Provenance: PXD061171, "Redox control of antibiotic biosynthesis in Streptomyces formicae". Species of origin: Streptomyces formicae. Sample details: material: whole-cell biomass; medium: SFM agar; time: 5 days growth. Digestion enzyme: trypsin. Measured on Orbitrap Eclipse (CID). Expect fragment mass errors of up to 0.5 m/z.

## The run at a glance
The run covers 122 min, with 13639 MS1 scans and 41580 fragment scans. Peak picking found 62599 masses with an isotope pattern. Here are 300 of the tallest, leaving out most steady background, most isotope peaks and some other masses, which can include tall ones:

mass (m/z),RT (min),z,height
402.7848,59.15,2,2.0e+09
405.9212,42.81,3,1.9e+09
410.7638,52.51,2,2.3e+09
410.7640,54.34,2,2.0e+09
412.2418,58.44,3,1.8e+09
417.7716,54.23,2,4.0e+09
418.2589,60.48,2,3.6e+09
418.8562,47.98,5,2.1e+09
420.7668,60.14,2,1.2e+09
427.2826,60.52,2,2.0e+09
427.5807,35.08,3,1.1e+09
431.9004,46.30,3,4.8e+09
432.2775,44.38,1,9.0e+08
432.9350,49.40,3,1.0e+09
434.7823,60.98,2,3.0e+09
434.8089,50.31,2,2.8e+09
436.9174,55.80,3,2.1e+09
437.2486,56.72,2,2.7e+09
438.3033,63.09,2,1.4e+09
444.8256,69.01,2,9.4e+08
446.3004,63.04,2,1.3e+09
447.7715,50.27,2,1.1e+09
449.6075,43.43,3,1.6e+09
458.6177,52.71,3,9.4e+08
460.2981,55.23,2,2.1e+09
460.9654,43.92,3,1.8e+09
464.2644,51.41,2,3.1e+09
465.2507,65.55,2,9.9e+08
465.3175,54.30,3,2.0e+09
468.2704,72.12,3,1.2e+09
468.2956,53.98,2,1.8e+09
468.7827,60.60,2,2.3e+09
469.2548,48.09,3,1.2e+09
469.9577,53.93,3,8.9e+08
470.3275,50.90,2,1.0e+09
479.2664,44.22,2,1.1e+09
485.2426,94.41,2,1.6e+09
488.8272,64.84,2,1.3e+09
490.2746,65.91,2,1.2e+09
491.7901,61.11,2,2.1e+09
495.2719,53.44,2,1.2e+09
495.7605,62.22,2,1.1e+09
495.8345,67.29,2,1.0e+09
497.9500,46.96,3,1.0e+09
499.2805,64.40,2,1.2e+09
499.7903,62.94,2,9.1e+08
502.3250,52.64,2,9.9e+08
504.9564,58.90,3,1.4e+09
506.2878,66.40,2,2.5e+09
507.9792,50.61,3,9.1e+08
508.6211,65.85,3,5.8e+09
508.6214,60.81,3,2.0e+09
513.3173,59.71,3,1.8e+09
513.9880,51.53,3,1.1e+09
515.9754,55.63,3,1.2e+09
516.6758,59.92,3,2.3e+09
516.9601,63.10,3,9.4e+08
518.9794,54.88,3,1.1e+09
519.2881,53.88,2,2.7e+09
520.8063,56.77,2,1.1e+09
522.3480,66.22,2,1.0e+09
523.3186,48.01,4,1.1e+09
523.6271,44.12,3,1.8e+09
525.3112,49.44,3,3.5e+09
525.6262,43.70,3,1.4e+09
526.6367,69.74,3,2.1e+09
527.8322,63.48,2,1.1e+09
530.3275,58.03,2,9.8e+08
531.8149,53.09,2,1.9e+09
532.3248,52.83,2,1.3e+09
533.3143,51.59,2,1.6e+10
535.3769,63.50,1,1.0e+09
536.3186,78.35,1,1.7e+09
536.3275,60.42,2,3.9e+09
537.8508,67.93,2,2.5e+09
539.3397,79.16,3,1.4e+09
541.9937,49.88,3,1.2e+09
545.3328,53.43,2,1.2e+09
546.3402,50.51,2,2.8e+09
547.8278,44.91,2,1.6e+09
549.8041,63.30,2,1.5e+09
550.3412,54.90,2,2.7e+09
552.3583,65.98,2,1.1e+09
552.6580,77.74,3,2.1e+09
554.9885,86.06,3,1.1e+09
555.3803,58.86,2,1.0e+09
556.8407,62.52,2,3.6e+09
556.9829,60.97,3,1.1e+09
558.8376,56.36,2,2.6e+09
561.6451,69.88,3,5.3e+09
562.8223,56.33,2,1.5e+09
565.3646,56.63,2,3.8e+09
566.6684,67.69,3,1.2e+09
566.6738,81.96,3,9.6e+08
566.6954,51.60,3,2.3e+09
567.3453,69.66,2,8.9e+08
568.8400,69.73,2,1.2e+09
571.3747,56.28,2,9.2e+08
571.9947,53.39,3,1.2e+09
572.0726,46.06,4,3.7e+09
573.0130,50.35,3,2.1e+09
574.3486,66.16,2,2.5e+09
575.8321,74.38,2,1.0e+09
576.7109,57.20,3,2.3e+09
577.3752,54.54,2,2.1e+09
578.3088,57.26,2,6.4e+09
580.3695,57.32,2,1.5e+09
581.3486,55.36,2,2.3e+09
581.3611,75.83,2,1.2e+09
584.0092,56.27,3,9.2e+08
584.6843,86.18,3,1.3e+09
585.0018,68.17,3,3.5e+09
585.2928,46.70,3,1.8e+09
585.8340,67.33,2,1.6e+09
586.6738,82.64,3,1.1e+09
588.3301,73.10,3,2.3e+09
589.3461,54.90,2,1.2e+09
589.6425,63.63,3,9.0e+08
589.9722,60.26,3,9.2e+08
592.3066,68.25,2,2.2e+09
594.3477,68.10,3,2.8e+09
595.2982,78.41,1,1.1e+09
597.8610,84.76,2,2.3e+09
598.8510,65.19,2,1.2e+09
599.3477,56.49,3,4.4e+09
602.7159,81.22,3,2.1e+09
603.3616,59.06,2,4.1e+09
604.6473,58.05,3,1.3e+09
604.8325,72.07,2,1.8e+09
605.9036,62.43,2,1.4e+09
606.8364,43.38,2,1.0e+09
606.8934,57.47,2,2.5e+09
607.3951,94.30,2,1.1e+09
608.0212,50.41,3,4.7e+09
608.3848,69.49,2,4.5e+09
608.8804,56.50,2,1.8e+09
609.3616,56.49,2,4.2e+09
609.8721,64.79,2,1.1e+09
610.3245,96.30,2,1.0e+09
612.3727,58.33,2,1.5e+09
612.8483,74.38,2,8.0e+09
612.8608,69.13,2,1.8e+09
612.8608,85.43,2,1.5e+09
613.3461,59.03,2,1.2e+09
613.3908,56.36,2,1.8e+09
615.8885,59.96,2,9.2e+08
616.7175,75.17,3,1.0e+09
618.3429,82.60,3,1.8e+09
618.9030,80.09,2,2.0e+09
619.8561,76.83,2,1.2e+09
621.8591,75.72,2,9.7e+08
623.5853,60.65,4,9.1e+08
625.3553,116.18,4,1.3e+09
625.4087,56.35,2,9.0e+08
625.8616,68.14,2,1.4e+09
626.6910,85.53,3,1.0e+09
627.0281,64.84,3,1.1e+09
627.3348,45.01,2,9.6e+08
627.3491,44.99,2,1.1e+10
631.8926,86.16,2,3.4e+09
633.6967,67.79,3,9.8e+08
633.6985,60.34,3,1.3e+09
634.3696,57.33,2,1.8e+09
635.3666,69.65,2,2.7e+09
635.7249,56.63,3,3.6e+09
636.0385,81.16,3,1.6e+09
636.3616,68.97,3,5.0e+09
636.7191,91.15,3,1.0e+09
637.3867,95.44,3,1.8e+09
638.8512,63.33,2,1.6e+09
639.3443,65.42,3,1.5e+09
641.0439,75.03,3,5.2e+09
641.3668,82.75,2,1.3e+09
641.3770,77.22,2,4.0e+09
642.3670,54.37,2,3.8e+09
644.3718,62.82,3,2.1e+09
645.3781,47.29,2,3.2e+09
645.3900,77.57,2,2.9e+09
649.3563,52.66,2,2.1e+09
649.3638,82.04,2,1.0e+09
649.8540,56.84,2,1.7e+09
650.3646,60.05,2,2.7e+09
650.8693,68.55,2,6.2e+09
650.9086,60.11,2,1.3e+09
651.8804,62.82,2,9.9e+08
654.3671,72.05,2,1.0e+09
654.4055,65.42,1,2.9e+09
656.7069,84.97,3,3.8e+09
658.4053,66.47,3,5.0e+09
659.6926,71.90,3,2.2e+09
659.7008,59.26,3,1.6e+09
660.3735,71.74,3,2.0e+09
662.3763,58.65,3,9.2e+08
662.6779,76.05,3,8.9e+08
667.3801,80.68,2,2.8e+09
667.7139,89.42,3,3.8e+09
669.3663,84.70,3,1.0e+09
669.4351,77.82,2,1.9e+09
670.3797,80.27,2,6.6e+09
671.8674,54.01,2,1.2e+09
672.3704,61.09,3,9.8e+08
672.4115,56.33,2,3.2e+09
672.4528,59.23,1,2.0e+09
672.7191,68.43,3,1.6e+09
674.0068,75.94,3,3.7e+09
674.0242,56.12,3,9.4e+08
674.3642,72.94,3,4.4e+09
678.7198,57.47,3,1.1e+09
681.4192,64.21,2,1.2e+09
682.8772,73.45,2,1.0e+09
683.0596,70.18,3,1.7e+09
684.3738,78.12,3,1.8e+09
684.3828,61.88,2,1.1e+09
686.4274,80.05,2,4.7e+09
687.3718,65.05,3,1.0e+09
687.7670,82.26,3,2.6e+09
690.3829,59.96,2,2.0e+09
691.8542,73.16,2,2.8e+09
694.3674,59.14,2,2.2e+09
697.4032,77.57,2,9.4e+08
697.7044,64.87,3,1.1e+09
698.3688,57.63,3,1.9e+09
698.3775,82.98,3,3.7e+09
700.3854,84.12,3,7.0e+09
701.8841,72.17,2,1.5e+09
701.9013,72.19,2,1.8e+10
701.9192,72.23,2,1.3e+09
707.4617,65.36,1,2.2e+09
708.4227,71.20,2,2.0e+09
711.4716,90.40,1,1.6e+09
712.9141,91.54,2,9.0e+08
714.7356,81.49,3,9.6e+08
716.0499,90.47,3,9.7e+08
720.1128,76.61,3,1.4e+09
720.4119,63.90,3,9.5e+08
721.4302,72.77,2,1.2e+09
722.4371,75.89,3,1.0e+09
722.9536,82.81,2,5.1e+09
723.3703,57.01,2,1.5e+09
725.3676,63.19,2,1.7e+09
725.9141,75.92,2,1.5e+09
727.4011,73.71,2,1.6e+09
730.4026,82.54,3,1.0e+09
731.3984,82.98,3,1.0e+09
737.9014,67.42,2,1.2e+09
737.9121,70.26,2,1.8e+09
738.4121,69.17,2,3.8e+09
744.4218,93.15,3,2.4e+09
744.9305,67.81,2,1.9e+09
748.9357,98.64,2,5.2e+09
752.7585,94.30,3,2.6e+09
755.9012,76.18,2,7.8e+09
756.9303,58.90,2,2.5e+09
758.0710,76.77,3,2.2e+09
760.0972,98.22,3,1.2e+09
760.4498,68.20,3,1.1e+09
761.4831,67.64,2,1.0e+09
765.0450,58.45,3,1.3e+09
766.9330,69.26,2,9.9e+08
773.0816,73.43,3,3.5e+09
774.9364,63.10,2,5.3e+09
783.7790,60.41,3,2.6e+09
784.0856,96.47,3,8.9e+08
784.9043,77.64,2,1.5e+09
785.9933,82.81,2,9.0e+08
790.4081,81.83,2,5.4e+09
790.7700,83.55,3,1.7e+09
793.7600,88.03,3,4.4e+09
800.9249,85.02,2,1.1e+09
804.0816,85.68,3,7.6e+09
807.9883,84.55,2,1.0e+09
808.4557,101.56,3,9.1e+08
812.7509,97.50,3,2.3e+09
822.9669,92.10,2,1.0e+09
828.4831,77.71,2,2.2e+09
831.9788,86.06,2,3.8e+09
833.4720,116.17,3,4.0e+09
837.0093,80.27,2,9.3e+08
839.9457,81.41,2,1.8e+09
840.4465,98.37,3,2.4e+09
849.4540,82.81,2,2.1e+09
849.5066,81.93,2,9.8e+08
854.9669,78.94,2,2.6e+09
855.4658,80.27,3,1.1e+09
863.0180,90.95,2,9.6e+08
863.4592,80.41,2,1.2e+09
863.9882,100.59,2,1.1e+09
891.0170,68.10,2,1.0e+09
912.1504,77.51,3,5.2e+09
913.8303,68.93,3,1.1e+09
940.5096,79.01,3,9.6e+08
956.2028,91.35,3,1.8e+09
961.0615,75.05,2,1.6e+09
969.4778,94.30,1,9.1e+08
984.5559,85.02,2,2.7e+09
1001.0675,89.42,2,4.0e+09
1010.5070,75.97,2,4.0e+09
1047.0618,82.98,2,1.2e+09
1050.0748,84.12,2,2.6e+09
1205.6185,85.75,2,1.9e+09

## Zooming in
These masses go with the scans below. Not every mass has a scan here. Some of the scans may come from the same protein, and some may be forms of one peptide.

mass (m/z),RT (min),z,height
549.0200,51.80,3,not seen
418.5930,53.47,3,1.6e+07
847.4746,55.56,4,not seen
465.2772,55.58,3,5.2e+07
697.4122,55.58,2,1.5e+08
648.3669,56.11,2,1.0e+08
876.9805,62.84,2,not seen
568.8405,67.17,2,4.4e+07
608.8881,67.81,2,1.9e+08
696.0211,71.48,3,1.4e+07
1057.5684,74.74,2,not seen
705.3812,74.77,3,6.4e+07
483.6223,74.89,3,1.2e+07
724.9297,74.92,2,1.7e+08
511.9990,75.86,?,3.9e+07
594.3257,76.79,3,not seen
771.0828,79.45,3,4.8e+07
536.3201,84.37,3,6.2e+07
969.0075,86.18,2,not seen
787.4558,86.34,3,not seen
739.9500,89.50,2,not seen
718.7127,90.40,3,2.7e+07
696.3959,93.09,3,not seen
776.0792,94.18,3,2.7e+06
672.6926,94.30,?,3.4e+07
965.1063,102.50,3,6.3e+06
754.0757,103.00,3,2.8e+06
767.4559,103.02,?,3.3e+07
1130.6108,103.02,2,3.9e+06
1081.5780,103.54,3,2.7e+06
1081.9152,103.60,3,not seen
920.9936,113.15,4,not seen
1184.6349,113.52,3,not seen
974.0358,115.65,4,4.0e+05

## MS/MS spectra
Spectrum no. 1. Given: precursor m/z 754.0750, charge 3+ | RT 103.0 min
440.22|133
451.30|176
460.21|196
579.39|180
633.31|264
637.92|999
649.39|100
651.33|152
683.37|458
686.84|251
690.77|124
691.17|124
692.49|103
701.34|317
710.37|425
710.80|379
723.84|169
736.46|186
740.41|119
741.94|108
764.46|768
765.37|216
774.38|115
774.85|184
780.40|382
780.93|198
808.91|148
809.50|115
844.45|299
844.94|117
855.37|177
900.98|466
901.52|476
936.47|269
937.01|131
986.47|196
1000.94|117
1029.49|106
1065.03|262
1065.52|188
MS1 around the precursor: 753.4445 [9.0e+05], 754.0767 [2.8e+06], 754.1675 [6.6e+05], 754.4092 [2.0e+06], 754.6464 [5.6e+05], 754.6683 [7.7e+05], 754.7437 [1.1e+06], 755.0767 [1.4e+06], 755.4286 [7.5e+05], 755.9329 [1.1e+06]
Rank 1: [TMTpro]-AGFALPVDQAGDIGAIAEGAL, fairly confident
From: Probable cytosol aminopeptidase (pepA, A0A291Q6F0)
Interpreted peaks: y(5) = 460.21 | y(8) = 701.34 | y(11) = 986.47 | b(4) = 651.33 | b(5) = 764.46 | b(10) 2+ = 637.92 | b(12) 2+ = 723.84 | b(13) 2+ = 780.40 | b(14) 2+ = 808.91 | b(15) 2+ = 844.45 | b(16) 2+ = 900.98 | b(17) 2+ = 936.47 | b(18) 2+ = 1000.94 | b(19) 2+ = 1029.49 | b(20) 2+ = 1065.03 | b(4)-H2O = 633.31 | a(5) = 736.46 | b(5) iso1 = 765.37

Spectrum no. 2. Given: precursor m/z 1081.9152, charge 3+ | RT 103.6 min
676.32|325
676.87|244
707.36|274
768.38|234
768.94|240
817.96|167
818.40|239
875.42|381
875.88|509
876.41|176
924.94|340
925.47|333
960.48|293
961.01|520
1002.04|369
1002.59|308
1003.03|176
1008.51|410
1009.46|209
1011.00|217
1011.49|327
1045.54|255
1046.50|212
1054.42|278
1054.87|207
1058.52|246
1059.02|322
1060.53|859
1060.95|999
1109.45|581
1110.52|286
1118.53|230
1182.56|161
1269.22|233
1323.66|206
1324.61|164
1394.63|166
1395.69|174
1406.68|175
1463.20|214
Rank 1: [TMTpro]-ASEDK[TMTpro]PDAIVDVATLTGAMM[Oxidation]VALGSR selected as M+1, tentative; [TMTpro]-ASEDK[TMTpro]PDAIVDVATLTGAM[Oxidation]MVALGSR selected as M+1, tentative
From: Probable cytosol aminopeptidase (pepA, A0A291Q6F0)
Interpreted peaks, assuming the first: y(10) = 1008.51 | y(11) = 1109.45 | y(13) = 1323.66 | y(14) = 1394.63 | b(4) = 707.36 | b(7) 2+ = 676.32 | b(9) 2+ = 768.38 | b(10) 2+ = 817.96 | b(11) 2+ = 875.88 | b(12) 2+ = 924.94 | b(13) 2+ = 961.01 | b(14) 2+ = 1011.49 | b(16) 2+ = 1118.53 | b(18) 2+ = 1182.56 | b(22) 2+ = 1406.68 | b(23) 2+ = 1463.20 | b(14)-H2O 2+ = 1002.04 | y(10) iso1 = 1009.46 | y(11) iso1 = 1110.52 | y(13) iso1 = 1324.61 | y(14) iso1 = 1395.69

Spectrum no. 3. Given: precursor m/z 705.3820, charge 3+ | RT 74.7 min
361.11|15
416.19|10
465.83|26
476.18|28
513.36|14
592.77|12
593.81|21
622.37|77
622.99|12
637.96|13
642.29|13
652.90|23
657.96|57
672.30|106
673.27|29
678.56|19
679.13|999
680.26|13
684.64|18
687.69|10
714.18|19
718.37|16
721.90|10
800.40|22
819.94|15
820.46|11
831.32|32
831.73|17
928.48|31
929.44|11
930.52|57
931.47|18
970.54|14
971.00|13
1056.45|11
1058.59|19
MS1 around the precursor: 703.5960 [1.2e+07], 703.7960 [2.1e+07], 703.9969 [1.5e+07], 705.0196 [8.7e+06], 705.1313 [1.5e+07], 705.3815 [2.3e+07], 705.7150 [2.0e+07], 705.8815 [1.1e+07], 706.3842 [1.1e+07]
Rank 1: [TMTpro]-ANDLLVQQGAQPVDWR, fairly confident
From: Uracil-DNA glycosylase (ung, A0A291Q3C2)
Interpreted peaks: y(3) = 476.18 | y(5) = 672.30 | y(6) = 800.40 | y(8) = 928.48 | y(9) = 1056.45 | b(5) = 831.32 | b(6) = 930.52 | b(6) 2+ = 465.83 | b(8) 2+ = 593.81 | b(9) 2+ = 622.37 | b(10) 2+ = 657.96 | y(5) iso1 = 673.27 | y(8) iso1 = 929.44 | b(6) iso1 = 931.47

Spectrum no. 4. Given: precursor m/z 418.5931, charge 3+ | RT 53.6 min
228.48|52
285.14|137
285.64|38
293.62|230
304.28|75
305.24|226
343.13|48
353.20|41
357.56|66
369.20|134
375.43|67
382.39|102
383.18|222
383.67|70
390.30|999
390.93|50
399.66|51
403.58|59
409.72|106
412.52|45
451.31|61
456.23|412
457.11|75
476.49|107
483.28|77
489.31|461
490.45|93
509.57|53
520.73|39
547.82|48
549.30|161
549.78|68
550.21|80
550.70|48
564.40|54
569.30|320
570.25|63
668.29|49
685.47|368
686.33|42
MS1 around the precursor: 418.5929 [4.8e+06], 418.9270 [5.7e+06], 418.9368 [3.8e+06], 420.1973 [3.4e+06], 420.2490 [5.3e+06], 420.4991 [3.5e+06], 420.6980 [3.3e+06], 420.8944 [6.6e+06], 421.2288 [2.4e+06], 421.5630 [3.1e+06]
Rank 1: [TMTpro]-LAPVISHGR, confident
From: Glutamate-1-semialdehyde aminotransferase (KY5_0147c, A0A291Q0Z0)
Interpreted peaks: y(3) = 369.20 | y(4) = 456.23 | y(5) = 569.30 | y(5) 2+ = 285.14 | y(6) = 668.29 | y(7) 2+ = 383.18 | b(2) = 489.31 | b(4) = 685.47 | y(8)-H2O 2+ = 409.72 | a(1) = 390.30 | y(4) iso1 = 457.11 | b(2) iso1 = 490.45 | y(5) iso1 = 570.25 | b(4) iso1 = 686.33

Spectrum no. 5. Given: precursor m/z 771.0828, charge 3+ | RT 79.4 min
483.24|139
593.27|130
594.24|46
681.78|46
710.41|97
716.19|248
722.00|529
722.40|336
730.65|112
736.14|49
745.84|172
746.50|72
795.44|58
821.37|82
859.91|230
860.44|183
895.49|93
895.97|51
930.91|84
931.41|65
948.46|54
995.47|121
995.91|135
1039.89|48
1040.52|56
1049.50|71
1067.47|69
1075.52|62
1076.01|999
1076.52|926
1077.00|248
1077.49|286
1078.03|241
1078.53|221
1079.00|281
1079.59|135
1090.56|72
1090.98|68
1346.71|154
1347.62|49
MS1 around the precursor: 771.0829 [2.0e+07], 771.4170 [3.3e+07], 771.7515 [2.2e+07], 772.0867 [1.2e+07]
Rank 1: [TMTpro]-GSNFVRPSIVEVEAAERF, confident
From: Glutamate-1-semialdehyde aminotransferase (KY5_0147c, A0A291Q0Z0)
Interpreted peaks: y(5) = 593.27 | y(6) = 722.40 | y(7) = 821.37 | y(9) = 1049.50 | y(12) = 1346.71 | b(4) = 710.41 | b(6) 2+ = 483.24 | b(11) 2+ = 745.84 | b(12) 2+ = 795.44 | b(13) 2+ = 859.91 | b(14) 2+ = 895.49 | b(15) 2+ = 930.91 | b(16) 2+ = 995.91 | b(17) 3+ = 716.19 | b(6)-NH3 = 948.46 | y(5) iso1 = 594.24 | y(12) iso1 = 1347.62

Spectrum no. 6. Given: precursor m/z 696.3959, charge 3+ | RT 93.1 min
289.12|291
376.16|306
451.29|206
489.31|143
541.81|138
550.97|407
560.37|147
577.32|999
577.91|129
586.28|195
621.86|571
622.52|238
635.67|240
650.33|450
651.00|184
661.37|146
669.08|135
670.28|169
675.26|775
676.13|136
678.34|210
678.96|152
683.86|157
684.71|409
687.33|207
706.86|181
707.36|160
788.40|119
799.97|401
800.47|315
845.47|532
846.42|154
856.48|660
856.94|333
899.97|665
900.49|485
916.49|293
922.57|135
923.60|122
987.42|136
Rank 1: [TMTpro]-TPALIAQTAAGLDAISGGR, confident
From: N5,N10-methylenetetrahydromethanopterin reductase-related protein (KY5_7095, A0A291QKX5)
Interpreted peaks: y(3) = 289.12 | y(4) = 376.16 | y(5) = 489.31 | y(6) = 560.37 | y(7) = 675.26 | y(8) = 788.40 | y(9) = 845.47 | y(10) = 916.49 | y(11) = 987.42 | b(4) = 687.33 | b(5) = 800.47 | b(8) 2+ = 550.97 | b(9) 2+ = 586.28 | b(10) 2+ = 621.86 | b(11) 2+ = 650.33 | b(12) 2+ = 706.86 | b(14) 2+ = 799.97 | b(15) 2+ = 856.48 | b(16) 2+ = 899.97 | b(9)-H2O 2+ = 577.32 | y(7) iso1 = 676.13 | y(9) iso1 = 846.42

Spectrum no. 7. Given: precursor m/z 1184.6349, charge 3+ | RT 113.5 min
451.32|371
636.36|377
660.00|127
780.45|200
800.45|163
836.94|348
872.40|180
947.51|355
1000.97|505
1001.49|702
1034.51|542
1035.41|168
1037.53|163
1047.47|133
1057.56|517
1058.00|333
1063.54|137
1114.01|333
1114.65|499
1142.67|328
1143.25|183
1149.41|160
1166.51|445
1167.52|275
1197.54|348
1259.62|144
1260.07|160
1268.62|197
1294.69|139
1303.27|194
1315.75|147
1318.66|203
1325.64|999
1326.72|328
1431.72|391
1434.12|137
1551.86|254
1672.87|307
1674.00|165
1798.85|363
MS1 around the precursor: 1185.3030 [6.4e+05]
Rank 1: [TMTpro]-FALPVDQAGDIGAIAEGALLGAYSFDAYK[TMTpro], fairly confident
From: Probable cytosol aminopeptidase (pepA, A0A291Q6F0)
Interpreted peaks: y(1) = 451.32 | y(4) = 800.45 | y(6) = 1034.51 | y(7) = 1197.54 | y(8) = 1268.62 | y(9) = 1325.64 | y(11) = 1551.86 | b(3) = 636.36 | b(10) = 1318.66 | b(10) 2+ = 660.00 | b(11) = 1431.72 | b(13) 2+ = 780.45 | b(14) = 1672.87 | b(14) 2+ = 836.94 | b(15) 2+ = 872.40 | b(18) 2+ = 1001.49 | b(19) 2+ = 1058.00 | b(20) 2+ = 1114.01 | b(21) 2+ = 1142.67 | b(23) 2+ = 1260.07 | b(26) 2+ = 1434.12 | y(5) or b(6) = 947.51 | y(23) 2+ or b(24) 2+ = 1303.27 | y(6) iso1 = 1035.41 | y(9) iso1 = 1326.72 | b(14) iso1 = 1674.00

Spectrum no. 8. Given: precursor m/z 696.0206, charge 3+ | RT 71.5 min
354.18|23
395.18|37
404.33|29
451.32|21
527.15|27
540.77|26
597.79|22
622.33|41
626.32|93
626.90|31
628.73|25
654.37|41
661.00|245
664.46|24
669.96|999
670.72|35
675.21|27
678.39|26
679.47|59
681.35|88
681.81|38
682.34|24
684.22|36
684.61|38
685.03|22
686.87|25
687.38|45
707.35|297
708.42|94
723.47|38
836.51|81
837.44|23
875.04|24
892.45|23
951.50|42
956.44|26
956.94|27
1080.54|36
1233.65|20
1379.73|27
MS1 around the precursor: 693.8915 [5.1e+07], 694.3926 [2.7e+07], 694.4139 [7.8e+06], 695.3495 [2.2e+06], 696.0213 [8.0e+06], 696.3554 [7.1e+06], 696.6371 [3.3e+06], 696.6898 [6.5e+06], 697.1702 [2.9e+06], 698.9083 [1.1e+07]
Rank 1: [TMTpro]-VFATLDENGQPSQGYR, confident
From: Glutamate-1-semialdehyde aminotransferase (KY5_0147c, A0A291Q0Z0)
Interpreted peaks: y(3) = 395.18 | y(6) = 707.35 | y(6) 2+ = 354.18 | y(8) = 892.45 | b(1) = 404.33 | b(3) = 622.33 | b(4) = 723.47 | b(5) = 836.51 | b(6) = 951.50 | b(7) = 1080.54 | b(8) 2+ = 597.79 | b(10) = 1379.73 | b(14) 2+ = 875.04 | b(15) 2+ = 956.44 | b(10)-H2O 2+ = 681.35 | y(6) iso1 = 708.42

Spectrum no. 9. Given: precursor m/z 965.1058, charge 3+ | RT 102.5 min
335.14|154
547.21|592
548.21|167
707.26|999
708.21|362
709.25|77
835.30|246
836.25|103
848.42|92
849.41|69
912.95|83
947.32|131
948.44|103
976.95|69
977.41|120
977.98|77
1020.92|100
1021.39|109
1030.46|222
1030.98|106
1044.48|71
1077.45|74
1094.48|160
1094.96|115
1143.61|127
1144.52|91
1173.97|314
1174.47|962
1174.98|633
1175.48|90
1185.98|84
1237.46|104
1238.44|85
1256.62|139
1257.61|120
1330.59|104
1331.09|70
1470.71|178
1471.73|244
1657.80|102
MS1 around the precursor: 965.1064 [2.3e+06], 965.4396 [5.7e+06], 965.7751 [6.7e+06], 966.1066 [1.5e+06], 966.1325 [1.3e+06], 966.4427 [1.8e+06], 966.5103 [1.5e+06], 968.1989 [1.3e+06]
Rank 1: no peptide assigned

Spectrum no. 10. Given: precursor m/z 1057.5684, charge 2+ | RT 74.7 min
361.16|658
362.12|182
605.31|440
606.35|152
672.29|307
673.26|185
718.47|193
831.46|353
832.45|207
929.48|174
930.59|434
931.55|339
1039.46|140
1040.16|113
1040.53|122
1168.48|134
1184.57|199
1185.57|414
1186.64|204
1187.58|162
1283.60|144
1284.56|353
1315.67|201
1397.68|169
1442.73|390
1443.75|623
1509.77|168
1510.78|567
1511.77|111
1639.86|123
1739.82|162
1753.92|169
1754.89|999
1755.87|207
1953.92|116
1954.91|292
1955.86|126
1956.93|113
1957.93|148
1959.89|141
Same neutral mass as scan 3, in a different charge state and at about the same time. Shared peaks include scan 3's b(5), b(6) and y(5).
Rank 1: [TMTpro]-ANDLLVQQGAQPVDWR, fairly confident
From: Uracil-DNA glycosylase (ung, A0A291Q3C2)
Interpreted peaks: y(2) = 361.16 | y(5) = 672.29 | y(10) = 1184.57 | y(11) = 1283.60 | y(13) = 1509.77 | b(3) = 605.31 | b(4) = 718.47 | b(5) = 831.46 | b(6) = 930.59 | b(11) = 1442.73 | b(14) = 1753.92 | y(9)-NH3 = 1039.46 | y(2) iso1 = 362.12 | b(3) iso1 = 606.35 | b(5) iso1 = 832.45

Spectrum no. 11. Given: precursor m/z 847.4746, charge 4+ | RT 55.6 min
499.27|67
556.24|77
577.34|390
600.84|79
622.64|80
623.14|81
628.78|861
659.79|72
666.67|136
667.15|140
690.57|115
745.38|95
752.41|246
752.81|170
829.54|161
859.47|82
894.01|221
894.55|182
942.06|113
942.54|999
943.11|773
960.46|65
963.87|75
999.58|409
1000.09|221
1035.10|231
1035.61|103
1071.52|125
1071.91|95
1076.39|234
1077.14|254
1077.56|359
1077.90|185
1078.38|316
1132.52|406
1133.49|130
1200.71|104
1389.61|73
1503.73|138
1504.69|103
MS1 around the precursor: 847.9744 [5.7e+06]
Rank 1: [TMTpro]-NSAPANTGDWANPPGK[TMTpro]PATK[TMTpro]PVQR, confident
From: Orf21, putative lipoprotein (KY5_7654c, A0A291QM97)
Interpreted peaks: y(4) = 499.27 | y(8) = 1200.71 | y(8) 2+ = 600.84 | y(11) 2+ = 894.01 | y(12) 3+ = 628.78 | y(13) 2+ = 999.58 | y(13) 3+ = 667.15 | y(14) 2+ = 1035.10 | y(14) 3+ = 690.57 | b(3) = 577.34 | b(5) = 745.38 | b(6) = 859.47 | b(7) = 960.46 | b(9) = 1132.52 | b(10) 2+ = 659.79 | b(11) = 1389.61 | b(12) = 1503.73 | b(12) 2+ = 752.41 | b(20) 3+ = 963.87 | b(23) 3+ = 1071.91 | y(12) 2+ or b(7)-H2O = 942.54 | b(9) iso1 = 1133.49 | b(12) iso1 = 1504.69

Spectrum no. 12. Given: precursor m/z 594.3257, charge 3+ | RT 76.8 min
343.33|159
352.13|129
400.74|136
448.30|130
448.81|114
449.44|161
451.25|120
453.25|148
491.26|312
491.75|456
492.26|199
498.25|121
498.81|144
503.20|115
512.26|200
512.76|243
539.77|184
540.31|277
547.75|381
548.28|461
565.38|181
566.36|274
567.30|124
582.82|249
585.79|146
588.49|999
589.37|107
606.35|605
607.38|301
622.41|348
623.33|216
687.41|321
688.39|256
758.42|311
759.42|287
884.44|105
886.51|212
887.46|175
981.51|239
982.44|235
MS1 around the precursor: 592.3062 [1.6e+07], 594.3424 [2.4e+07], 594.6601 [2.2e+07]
Rank 1: [TMTpro]-EAFFSHAVTQLAR, leaning
From: Transcriptional regulator, TetR family (KY5_0865c, A0A291Q2Y4), if the peptide is right
Interpreted peaks: y(6) = 687.41 | y(7) = 758.42 | y(8) 2+ = 448.30 | y(9) 2+ = 491.75 | y(10) 2+ = 565.38 | b(5) = 886.51 | b(6) 2+ = 512.76 | b(7) 2+ = 548.28

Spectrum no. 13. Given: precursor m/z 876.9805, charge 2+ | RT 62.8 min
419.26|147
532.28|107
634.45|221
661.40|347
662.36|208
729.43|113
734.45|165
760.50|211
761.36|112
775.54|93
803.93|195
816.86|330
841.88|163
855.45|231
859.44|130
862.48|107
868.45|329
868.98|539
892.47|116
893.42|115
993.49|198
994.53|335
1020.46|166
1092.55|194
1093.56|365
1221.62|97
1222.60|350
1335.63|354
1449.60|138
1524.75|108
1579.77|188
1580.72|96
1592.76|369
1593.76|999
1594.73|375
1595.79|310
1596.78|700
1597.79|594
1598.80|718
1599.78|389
Rank 1: [TMTpro]-NLEVTYANGAAAVR, fairly confident
From: Oligopeptide transport system permease protein OppB (KY5_5858c, A0A291QH86)
Interpreted peaks: y(8) = 729.43 | y(9) = 892.47 | y(10) = 993.49 | y(11) = 1092.55 | y(12) = 1221.62 | b(1) = 419.26 | b(2) = 532.28 | b(3) = 661.40 | b(4) = 760.50 | precursor-H2O 2+ = 868.45 | b(4) iso1 = 761.36

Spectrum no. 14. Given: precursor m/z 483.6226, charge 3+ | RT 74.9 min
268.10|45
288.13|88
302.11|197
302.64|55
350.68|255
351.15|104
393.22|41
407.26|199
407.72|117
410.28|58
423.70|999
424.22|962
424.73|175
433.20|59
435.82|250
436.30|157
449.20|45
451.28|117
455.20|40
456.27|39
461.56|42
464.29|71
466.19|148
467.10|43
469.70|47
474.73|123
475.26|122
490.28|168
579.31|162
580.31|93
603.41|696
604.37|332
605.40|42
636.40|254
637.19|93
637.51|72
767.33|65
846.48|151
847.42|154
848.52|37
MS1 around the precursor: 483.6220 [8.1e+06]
Rank 1: [TMTpro]-QGLPLGGAYLR, confident
From: Putative secreted protein (KY5_2805, A0A291Q8M6)
Interpreted peaks: y(2) = 288.13 | y(3) = 451.28 | y(5) = 579.31 | y(6) = 636.40 | y(8) = 846.48 | y(8) 2+ = 423.70 | b(2) = 490.28 | b(3) = 603.41 | b(4) 2+ = 350.68 | b(5) 2+ = 407.26 | b(6) 2+ = 435.82 | b(7) 2+ = 464.29 | b(3) iso1 = 604.37

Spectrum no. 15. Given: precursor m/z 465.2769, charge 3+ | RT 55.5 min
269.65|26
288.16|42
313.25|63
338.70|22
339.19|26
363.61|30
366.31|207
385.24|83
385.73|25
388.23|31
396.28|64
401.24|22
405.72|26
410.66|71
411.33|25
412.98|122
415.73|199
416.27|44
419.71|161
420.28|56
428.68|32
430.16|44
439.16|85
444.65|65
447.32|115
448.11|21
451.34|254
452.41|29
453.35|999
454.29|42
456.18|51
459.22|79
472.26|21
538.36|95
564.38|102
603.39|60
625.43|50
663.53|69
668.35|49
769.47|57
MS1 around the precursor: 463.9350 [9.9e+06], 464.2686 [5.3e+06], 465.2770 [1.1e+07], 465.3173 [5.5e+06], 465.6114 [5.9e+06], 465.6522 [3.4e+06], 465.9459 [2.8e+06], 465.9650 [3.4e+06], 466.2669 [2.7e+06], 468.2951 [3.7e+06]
Rank 1: [TMTpro]-LSYTSSK[TMTpro], fairly confident
From: Probable cytosol aminopeptidase (pepA, A0A291Q6F0)
Interpreted peaks: y(1) = 451.34 | y(2) = 538.36 | y(3) = 625.43 | b(3) = 668.35 | b(4) = 769.47 | b(4) 2+ = 385.24 | b(6) 2+ = 472.26 | b(5)-H2O 2+ = 419.71 | y(1) iso1 = 452.41

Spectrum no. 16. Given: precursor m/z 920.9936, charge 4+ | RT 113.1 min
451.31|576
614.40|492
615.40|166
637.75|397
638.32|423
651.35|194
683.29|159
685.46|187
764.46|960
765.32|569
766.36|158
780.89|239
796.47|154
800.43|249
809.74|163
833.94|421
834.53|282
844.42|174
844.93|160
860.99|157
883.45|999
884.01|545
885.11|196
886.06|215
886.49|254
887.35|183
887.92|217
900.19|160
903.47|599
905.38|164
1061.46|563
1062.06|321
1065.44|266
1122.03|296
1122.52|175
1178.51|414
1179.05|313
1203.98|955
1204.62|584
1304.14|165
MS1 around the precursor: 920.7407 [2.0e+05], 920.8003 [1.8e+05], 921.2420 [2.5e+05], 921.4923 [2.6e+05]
Rank 1: [TMTpro]-AGFALPVDQAGDIGAIAEGALLGAYSFDAYK[TMTpro] selected as M+1, leaning; [TMTpro]-AGFALPVDQ[Deamidated]AGDIGAIAEGALLGAYSFDAYK[TMTpro], doubtful
From: Probable cytosol aminopeptidase (pepA, A0A291Q6F0)
Interpreted peaks, assuming the first: y(1) = 451.31 | y(2) = 614.40 | y(3) = 685.46 | y(4) = 800.43 | y(18) 2+ = 1061.46 | y(21) 2+ = 1203.98 | b(4) = 651.35 | b(5) = 764.46 | b(15) 2+ = 844.42 | b(20) 2+ = 1065.44 | b(21) 2+ = 1122.03 | b(22) 2+ = 1178.51 | y(2) iso1 = 615.40 | b(5) iso1 = 765.32

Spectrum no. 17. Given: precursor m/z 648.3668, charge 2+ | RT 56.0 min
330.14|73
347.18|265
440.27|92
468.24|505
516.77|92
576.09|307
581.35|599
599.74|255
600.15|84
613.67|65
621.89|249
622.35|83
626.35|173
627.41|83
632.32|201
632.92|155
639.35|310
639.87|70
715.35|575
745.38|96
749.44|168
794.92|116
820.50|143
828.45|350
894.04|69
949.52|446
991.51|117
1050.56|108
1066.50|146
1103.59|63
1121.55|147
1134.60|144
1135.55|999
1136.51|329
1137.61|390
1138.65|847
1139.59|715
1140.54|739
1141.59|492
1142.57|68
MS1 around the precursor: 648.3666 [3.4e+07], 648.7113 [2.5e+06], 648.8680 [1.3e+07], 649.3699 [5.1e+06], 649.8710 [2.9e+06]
Rank 1: [TMTpro]-YLPAAETAR, confident
From: SpoIIE family protein phosphatase (J4032_05605, A0ABY3WES5)
Interpreted peaks: y(3) = 347.18 | y(7) = 715.35 | y(8) = 828.45 | b(1) = 468.24 | b(2) = 581.35 | b(4) = 749.44 | b(5) = 820.50 | b(6) = 949.52 | b(7) = 1050.56 | b(8) = 1121.55 | y(3)-NH3 = 330.14 | b(8)-H2O = 1103.59 | a(1) = 440.27 | precursor-H2O 2+ = 639.35

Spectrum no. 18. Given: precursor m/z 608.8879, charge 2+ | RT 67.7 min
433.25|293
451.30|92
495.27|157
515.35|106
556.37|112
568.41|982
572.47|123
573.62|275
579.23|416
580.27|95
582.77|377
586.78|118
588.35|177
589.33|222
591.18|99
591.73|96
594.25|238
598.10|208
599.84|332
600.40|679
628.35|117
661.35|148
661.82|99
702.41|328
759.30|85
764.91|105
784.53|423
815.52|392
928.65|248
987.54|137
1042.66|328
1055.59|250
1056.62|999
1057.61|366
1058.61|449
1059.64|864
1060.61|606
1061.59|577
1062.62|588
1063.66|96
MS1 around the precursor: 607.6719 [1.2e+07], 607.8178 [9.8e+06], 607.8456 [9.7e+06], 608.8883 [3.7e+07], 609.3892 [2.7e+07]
Rank 1: [TMTpro]-QGVLLLNR, confident
From: Uracil-DNA glycosylase (ung, A0A291Q3C2)
Interpreted peaks: y(4) = 515.35 | y(5) = 628.35 | y(7) = 784.53 | b(1) = 433.25 | b(3) = 589.33 | b(4) = 702.41 | b(5) = 815.52 | b(6) = 928.65 | b(7) = 1042.66 | b(3)-NH3 = 572.47 | precursor-H2O 2+ = 599.84

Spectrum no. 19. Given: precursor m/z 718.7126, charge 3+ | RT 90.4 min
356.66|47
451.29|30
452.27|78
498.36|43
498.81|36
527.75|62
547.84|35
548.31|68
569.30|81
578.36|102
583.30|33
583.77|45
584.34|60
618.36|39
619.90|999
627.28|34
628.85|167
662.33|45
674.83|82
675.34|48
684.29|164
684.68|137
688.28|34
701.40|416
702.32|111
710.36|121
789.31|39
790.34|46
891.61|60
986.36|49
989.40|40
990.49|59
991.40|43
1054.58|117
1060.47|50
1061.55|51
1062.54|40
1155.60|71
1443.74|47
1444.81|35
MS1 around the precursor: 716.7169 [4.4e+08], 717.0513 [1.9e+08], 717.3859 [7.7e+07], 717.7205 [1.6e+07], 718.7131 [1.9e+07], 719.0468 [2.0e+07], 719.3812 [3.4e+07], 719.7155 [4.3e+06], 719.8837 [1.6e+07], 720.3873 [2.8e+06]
Rank 1: [TMTpro]-AAHQPDAVASIIEDWAR, fairly confident
From: Transcriptional regulator, MarR family (KY5_1490c, A0A291Q4Q1)
Interpreted peaks: y(6) = 789.31 | y(8) = 989.40 | y(9) = 1060.47 | b(3) = 584.34 | b(4) 2+ = 356.66 | b(7) 2+ = 498.36 | b(8) 2+ = 547.84 | b(9) 2+ = 583.30 | b(16) 2+ = 990.49 | a(4) = 684.29 | b(11)-NH3 2+ or b(11)-H2O 2+ = 674.83

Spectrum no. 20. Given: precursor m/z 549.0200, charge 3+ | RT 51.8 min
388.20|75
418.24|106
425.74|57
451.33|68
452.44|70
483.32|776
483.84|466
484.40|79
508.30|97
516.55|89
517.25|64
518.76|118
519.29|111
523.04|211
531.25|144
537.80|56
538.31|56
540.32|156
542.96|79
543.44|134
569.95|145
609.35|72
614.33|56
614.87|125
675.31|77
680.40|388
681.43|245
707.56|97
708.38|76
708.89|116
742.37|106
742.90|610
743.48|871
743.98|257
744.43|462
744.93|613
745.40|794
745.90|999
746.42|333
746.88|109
Rank 1: [TMTpro]-K[TMTpro]LDAGTK[TMTpro], doubtful
From: Protease HtpX homolog (htpX, A0A291QE47), if the peptide is right
Interpreted peaks: y(1) = 451.33 | y(3) = 609.35 | y(4) = 680.40 | b(3) 2+ = 483.32 | b(4) 2+ = 518.76

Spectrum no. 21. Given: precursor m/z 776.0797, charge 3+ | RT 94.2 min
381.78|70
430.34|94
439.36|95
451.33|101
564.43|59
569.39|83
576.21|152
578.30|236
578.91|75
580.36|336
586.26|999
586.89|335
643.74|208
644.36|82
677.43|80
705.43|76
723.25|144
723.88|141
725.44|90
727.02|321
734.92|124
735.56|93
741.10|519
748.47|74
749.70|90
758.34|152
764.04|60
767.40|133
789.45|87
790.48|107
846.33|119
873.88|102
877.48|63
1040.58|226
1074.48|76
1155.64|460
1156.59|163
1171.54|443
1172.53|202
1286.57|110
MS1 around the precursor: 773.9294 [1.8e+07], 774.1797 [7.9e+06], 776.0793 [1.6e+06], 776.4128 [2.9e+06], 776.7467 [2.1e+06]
Rank 1: [TMTpro]-AMRARPVSEFEAPELYR, leaning
From: Protease HtpX homolog (htpX, A0A291QE47), if the peptide is right
Interpreted peaks: y(3) = 451.33 | y(4) = 580.36 | y(5) = 677.43 | y(6) = 748.47 | y(7) = 877.48 | y(7) 2+ = 439.36 | b(10) 2+ = 725.44 | b(13) 2+ = 873.88 | b(8)-H2O = 1155.64 | b(8)-H2O 2+ = 578.30 | b(8)-H2O iso1 = 1156.59

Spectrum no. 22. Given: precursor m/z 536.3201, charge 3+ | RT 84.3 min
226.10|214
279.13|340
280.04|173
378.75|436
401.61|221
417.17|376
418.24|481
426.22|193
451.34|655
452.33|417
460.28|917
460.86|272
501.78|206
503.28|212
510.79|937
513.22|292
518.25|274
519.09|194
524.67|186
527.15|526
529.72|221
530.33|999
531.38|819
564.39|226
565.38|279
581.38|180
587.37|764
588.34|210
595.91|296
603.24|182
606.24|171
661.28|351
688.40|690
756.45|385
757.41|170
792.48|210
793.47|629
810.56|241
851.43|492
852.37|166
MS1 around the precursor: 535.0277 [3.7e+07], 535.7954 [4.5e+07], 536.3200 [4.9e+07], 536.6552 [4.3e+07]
Rank 1: [TMTpro]-LLPQYTGLIER, confident
From: Putative secreted protein (KY5_2805, A0A291Q8M6)
Interpreted peaks: y(3) = 417.17 | y(4) = 530.33 | y(5) = 587.37 | y(6) = 688.40 | y(7) = 851.43 | y(7) 2+ = 426.22 | b(1) = 418.24 | b(4) = 756.45 | b(5) 2+ = 460.28 | b(6) 2+ = 510.79 | b(5)-H2O 2+ = 451.34 | b(6)-H2O 2+ = 501.78 | a(2) = 503.28 | y(5) iso1 = 588.34 | b(4) iso1 = 757.41 | y(7) iso1 = 852.37

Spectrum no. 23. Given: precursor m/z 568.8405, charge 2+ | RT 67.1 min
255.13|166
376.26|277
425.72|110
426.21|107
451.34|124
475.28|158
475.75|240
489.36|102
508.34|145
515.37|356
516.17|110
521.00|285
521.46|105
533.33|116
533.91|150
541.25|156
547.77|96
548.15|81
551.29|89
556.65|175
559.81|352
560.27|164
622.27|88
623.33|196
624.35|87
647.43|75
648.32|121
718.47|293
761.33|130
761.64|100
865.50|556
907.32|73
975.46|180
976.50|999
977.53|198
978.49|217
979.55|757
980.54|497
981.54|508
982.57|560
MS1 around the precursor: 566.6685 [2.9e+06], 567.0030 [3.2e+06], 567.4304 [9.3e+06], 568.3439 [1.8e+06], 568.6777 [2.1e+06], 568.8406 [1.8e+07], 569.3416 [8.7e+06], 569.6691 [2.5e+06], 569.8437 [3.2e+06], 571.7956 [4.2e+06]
Rank 1: [TMTpro]-ALSAAFPR, confident
From: Oligopeptide transport system permease protein OppB (KY5_5858c, A0A291QH86)
Interpreted peaks: y(6) = 648.32 | y(7) = 761.33 | b(1) = 376.26 | b(2) = 489.36 | b(4) = 647.43 | b(5) = 718.47 | b(6) = 865.50 | y(2)-NH3 = 255.13 | precursor-H2O 2+ = 559.81

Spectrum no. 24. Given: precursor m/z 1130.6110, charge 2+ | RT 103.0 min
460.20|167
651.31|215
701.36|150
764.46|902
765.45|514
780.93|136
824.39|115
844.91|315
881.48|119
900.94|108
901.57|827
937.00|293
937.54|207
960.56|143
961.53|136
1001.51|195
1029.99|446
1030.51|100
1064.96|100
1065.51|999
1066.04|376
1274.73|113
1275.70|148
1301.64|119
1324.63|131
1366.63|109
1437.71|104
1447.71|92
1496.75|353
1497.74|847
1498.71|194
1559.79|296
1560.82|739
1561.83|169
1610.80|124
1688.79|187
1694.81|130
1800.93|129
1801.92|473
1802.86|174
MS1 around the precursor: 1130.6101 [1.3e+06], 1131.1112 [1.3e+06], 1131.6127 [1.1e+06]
Same neutral mass as scan 1, at another charge and at about the same time. The peaks in common include that scan's b(4), b(5), y(5) and y(8).
Rank 1: [TMTpro]-AGFALPVDQAGDIGAIAEGAL, fairly confident
From: Probable cytosol aminopeptidase (pepA, A0A291Q6F0)
Interpreted peaks: y(5) = 460.20 | y(8) = 701.36 | y(16) = 1496.75 | b(4) = 651.31 | b(5) = 764.46 | b(7) = 960.56 | b(10) = 1274.73 | b(13) = 1559.79 | b(16) = 1800.93 | b(5) iso1 = 765.45

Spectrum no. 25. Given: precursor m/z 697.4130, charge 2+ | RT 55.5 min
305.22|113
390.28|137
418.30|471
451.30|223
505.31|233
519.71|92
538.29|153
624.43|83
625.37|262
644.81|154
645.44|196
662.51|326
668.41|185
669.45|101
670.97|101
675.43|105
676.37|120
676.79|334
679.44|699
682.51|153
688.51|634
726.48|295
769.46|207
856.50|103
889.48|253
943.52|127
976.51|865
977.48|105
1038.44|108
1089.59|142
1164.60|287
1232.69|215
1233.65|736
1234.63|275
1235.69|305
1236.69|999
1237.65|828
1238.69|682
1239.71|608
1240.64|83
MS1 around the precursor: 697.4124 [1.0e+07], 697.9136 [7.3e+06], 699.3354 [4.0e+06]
The same neutral mass as scan 15, in a different charge state and at about the same time. The peaks in common include that scan's b(3), b(4), y(1), y(2) and y(3).
Rank 1: [TMTpro]-LSYTSSK[TMTpro], confident
From: Probable cytosol aminopeptidase (pepA, A0A291Q6F0)
Interpreted peaks: y(1) = 451.30 | y(2) = 538.29 | y(3) = 625.37 | y(4) = 726.48 | y(5) = 889.48 | y(6) = 976.51 | b(1) = 418.30 | b(2) = 505.31 | b(3) = 668.41 | b(4) = 769.46 | b(5) = 856.50 | b(6) = 943.52 | a(1) = 390.28 | precursor-H2O 2+ = 688.51 | b(3) iso1 = 669.45 | y(6) iso1 = 977.48

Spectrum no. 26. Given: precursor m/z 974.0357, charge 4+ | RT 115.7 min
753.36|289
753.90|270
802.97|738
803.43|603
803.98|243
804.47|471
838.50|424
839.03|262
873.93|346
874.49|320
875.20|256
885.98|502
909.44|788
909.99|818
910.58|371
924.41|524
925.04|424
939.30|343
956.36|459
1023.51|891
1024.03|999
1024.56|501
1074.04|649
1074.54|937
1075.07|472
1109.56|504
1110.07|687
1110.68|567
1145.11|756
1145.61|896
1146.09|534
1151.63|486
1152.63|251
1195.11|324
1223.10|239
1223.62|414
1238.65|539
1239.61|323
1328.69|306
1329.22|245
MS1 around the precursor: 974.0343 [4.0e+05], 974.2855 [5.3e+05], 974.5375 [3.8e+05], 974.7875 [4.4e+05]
Rank 1: [TMTpro]-ADLTVFAESPLGVAATDLPELPVLLTVLDGGTTHR, fairly confident
From: Amidohydrolase 3 domain-containing protein (KY5_7650, A0A291QM86)
Interpreted peaks: y(17) 2+ = 909.99 | y(19) 2+ = 1024.03 | y(20) 2+ = 1074.54 | y(21) 2+ = 1110.07 | y(22) 2+ = 1145.61 | y(23) 2+ = 1195.11 | y(24) 2+ = 1223.62 | y(26) 2+ = 1328.69 | y(26) 3+ = 885.98 | b(9) = 1238.65 | b(12) 2+ = 753.36 | b(8) or b(20) 2+ = 1151.63 | b(9) iso1 = 1239.61

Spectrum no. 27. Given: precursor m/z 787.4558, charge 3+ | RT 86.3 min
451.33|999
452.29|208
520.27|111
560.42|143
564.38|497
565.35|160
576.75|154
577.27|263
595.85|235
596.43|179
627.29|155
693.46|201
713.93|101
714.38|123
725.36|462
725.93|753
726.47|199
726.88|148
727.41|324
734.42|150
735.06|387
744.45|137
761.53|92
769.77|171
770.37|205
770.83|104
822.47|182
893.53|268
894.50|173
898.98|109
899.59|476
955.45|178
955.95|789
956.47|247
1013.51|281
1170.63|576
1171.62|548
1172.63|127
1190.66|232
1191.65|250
Rank 1: [TMTpro]-IAAPSPESLPTVAEEIK[TMTpro], confident
From: Acyl-CoA thioesterase 2 (KY5_0530, A0A291Q216)
Interpreted peaks: y(1) = 451.33 | y(2) = 564.38 | y(3) = 693.46 | y(4) = 822.47 | y(5) = 893.53 | y(8) = 1190.66 | y(8) 2+ = 595.85 | b(3) = 560.42 | b(5) = 744.45 | b(9) = 1170.63 | b(12) 2+ = 734.42 | b(15) 2+ = 898.98 | b(16) 2+ = 955.95 | b(8)-H2O 2+ = 520.27 | b(12)-H2O 2+ = 725.36 | y(1) iso1 = 452.29 | y(2) iso1 = 565.35 | y(5) iso1 = 894.50

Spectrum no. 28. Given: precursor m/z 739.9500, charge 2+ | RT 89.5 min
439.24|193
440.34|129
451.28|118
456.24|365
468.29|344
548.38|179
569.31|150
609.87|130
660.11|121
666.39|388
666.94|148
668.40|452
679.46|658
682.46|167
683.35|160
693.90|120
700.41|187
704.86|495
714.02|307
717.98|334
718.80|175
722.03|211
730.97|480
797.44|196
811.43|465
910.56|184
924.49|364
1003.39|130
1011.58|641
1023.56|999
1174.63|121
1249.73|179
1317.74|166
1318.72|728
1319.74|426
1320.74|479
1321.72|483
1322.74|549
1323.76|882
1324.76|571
Rank 1: [TMTpro]-YTLELVPALR, confident
From: Alpha/beta hydrolase fold (KY5_7317c, A0A291QLL1)
Interpreted peaks: y(4) = 456.24 | y(6) = 668.40 | y(7) = 797.44 | y(8) = 910.56 | y(9) = 1011.58 | b(1) = 468.29 | b(2) = 569.31 | b(3) = 682.46 | b(4) = 811.43 | b(5) = 924.49 | b(6) = 1023.56 | y(4)-NH3 = 439.24 | precursor-H2O 2+ = 730.97

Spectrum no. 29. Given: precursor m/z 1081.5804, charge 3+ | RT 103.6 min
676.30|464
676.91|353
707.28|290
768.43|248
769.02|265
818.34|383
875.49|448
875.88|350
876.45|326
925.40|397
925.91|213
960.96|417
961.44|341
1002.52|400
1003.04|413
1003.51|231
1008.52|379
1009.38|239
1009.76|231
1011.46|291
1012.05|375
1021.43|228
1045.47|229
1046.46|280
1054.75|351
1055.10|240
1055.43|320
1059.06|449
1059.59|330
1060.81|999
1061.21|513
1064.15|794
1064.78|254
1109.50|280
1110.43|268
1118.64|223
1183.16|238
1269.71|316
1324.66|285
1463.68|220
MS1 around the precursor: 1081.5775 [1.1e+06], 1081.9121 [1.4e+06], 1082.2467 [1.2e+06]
Rank 1: [TMTpro]-ASEDK[TMTpro]PDAIVDVATLTGAM[Oxidation]MVALGSR, tentative; [TMTpro]-ASEDK[TMTpro]PDAIVDVATLTGAMM[Oxidation]VALGSR, tentative
From: Probable cytosol aminopeptidase (pepA, A0A291Q6F0)
Interpreted peaks, assuming the first: y(10) = 1008.52 | y(11) = 1109.50 | b(4) = 707.28 | b(7) 2+ = 676.30 | b(9) 2+ = 768.43 | b(10) 2+ = 818.34 | b(11) 2+ = 875.49 | b(12) 2+ = 925.40 | b(13) 2+ = 960.96 | b(14) 2+ = 1011.46 | y(10) iso1 = 1009.38

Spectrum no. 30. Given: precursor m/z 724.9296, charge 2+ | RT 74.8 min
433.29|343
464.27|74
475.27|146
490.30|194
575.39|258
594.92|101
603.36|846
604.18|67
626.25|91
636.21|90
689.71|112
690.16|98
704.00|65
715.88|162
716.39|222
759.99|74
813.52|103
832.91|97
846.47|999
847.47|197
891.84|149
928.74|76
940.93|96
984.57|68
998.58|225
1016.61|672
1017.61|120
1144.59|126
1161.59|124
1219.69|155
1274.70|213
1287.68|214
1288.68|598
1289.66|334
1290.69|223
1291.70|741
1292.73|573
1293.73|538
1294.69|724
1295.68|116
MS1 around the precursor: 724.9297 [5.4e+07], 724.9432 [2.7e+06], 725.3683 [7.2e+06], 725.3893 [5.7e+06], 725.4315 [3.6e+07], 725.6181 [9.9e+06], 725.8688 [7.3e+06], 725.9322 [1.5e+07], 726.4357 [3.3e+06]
Same neutral mass as scan 14, in a different charge state and at about the same time. Recurring here: that scan's b(2), b(3), y(6) and y(8).
Rank 1: [TMTpro]-QGLPLGGAYLR, confident
From: Putative secreted protein (KY5_2805, A0A291Q8M6)
Interpreted peaks: y(6) = 636.21 | y(8) = 846.47 | y(10) = 1016.61 | b(1) = 433.29 | b(2) = 490.30 | b(3) = 603.36 | b(5) = 813.52 | b(8) = 998.58 | b(9) = 1161.59 | b(10) = 1274.70 | b(9)-NH3 = 1144.59 | a(3) = 575.39 | precursor-H2O 2+ = 715.88 | b(3) iso1 = 604.18 | y(8) iso1 = 847.47 | y(10) iso1 = 1017.61

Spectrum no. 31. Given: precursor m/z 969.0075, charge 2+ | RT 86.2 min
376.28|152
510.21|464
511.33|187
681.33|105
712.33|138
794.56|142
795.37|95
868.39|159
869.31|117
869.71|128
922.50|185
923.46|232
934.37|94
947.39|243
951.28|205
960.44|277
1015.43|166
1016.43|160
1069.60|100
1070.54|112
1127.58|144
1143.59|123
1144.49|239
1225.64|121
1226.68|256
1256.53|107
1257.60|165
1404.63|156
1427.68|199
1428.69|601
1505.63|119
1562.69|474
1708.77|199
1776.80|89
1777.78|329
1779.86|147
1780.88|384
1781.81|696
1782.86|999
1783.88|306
Rank 1: [TMTpro]-AGTFLQFGVSDYATR, confident
From: 2-deoxy-scyllo-inosamine dehydrogenase (KY5_1812, A0A291Q4W5)
Interpreted peaks: y(4) = 510.21 | y(6) = 712.33 | y(8) = 868.39 | y(9) = 1015.43 | y(10) = 1143.59 | y(11) = 1256.53 | b(1) = 376.28 | b(4) = 681.33 | b(5) = 794.56 | b(6) = 922.50 | b(7) = 1069.60 | b(9) = 1225.64 | b(11) = 1427.68 | y(4) iso1 = 511.33 | b(5) iso1 = 795.37

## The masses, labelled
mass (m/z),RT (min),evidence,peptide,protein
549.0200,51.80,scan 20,[TMTpro]-K[TMTpro]LDAGTK[TMTpro] (only a guess),"htpX, if the peptide is right"
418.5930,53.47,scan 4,[TMTpro]-LAPVISHGR,Glutamate-1-semialdehyde aminotransferase (A0A291Q0Z0)
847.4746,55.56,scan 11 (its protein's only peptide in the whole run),[TMTpro]-NSAPANTGDWANPPGK[TMTpro]PATK[TMTpro]PVQR,"Orf21, putative lipoprotein (A0A291QM97) (rests on one peptide)"
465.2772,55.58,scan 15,[TMTpro]-LSYTSSK[TMTpro],pepA
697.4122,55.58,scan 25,[TMTpro]-LSYTSSK[TMTpro],pepA
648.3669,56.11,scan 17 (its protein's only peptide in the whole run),[TMTpro]-YLPAAETAR,SpoIIE family protein phosphatase (A0ABY3WES5) (rests on one peptide)
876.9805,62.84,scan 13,[TMTpro]-NLEVTYANGAAAVR,Oligopeptide transport system permease protein OppB (A0A291QH86)
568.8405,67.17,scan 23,[TMTpro]-ALSAAFPR,Oligopeptide transport system permease protein OppB (A0A291QH86)
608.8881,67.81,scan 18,[TMTpro]-QGVLLLNR,ung
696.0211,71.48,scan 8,[TMTpro]-VFATLDENGQPSQGYR,Glutamate-1-semialdehyde aminotransferase (A0A291Q0Z0)
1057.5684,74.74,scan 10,[TMTpro]-ANDLLVQQGAQPVDWR,ung
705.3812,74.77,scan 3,[TMTpro]-ANDLLVQQGAQPVDWR,ung
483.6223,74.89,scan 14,[TMTpro]-QGLPLGGAYLR,Putative secreted protein (A0A291Q8M6)
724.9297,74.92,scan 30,[TMTpro]-QGLPLGGAYLR,Putative secreted protein (A0A291Q8M6)
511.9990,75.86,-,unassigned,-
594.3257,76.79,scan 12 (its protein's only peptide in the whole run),[TMTpro]-EAFFSHAVTQLAR (uncertain),"Transcriptional regulator, TetR family (A0A291Q2Y4), if the peptide is right (rests on one peptide)"
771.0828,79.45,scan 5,[TMTpro]-GSNFVRPSIVEVEAAERF,Glutamate-1-semialdehyde aminotransferase (A0A291Q0Z0)
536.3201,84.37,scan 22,[TMTpro]-LLPQYTGLIER,Putative secreted protein (A0A291Q8M6)
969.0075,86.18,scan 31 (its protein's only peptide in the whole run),[TMTpro]-AGTFLQFGVSDYATR,2-deoxy-scyllo-inosamine dehydrogenase (A0A291Q4W5) (rests on one peptide)
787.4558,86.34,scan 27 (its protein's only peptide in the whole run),[TMTpro]-IAAPSPESLPTVAEEIK[TMTpro],Acyl-CoA thioesterase 2 (A0A291Q216) (rests on one peptide)
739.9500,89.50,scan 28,[TMTpro]-YTLELVPALR,Alpha/beta hydrolase fold (A0A291QLL1)
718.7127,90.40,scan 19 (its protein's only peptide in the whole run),[TMTpro]-AAHQPDAVASIIEDWAR,"Transcriptional regulator, MarR family (A0A291Q4Q1) (rests on one peptide)"
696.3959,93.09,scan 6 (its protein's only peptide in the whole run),[TMTpro]-TPALIAQTAAGLDAISGGR,"N5,N10-methylenetetrahydromethanopterin reductase-related protein (A0A291QKX5) (rests on one peptide)"
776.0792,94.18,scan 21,[TMTpro]-AMRARPVSEFEAPELYR (uncertain),"htpX, if the peptide is right"
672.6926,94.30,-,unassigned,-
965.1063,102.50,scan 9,unassigned,-
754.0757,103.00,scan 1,[TMTpro]-AGFALPVDQAGDIGAIAEGAL,pepA
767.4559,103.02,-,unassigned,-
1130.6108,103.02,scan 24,[TMTpro]-AGFALPVDQAGDIGAIAEGAL,pepA
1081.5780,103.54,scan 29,[TMTpro]-ASEDK[TMTpro]PDAIVDVATLTGAM[Oxidation]MVALGSR (site uncertain),pepA
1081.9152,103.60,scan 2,[TMTpro]-ASEDK[TMTpro]PDAIVDVATLTGAMM[Oxidation]VALGSR selected as M+1 (site uncertain),pepA
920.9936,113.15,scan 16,[TMTpro]-AGFALPVDQAGDIGAIAEGALLGAYSFDAYK[TMTpro] selected as M+1 (uncertain),pepA
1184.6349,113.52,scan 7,[TMTpro]-FALPVDQAGDIGAIAEGALLGAYSFDAYK[TMTpro],pepA
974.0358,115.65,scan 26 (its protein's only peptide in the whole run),[TMTpro]-ADLTVFAESPLGVAATDLPELPVLLTVLDGGTTHR,Amidohydrolase 3 domain-containing protein (A0A291QM86) (rests on one peptide)

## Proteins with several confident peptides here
- Scans 1, 2, 7, 15, 16, 24, 25 and 29: 5 peptides of Probable cytosol aminopeptidase (pepA, A0A291Q6F0). These scans cover residues 117-147, 261-267 and 373-398 of its 515 residues.
- Scans 3, 10 and 18: 2 peptides of Uracil-DNA glycosylase (ung, A0A291Q3C2). These scans cover residues 121-128 and 208-223 of its 225 residues.
- Scans 4, 5 and 8: 3 peptides of Glutamate-1-semialdehyde aminotransferase (KY5_0147c, A0A291Q0Z0). These scans cover residues 49-57, 99-116 and 367-382 of its 450 residues.
- Scans 13 and 23: 2 peptides of Oligopeptide transport system permease protein OppB (KY5_5858c, A0A291QH86). These scans cover residues 26-39 and 264-271 of its 350 residues.
- Scans 14, 22 and 30: 2 peptides of Putative secreted protein (KY5_2805, A0A291Q8M6). These scans cover residues 194-204 and 211-221 of its 505 residues.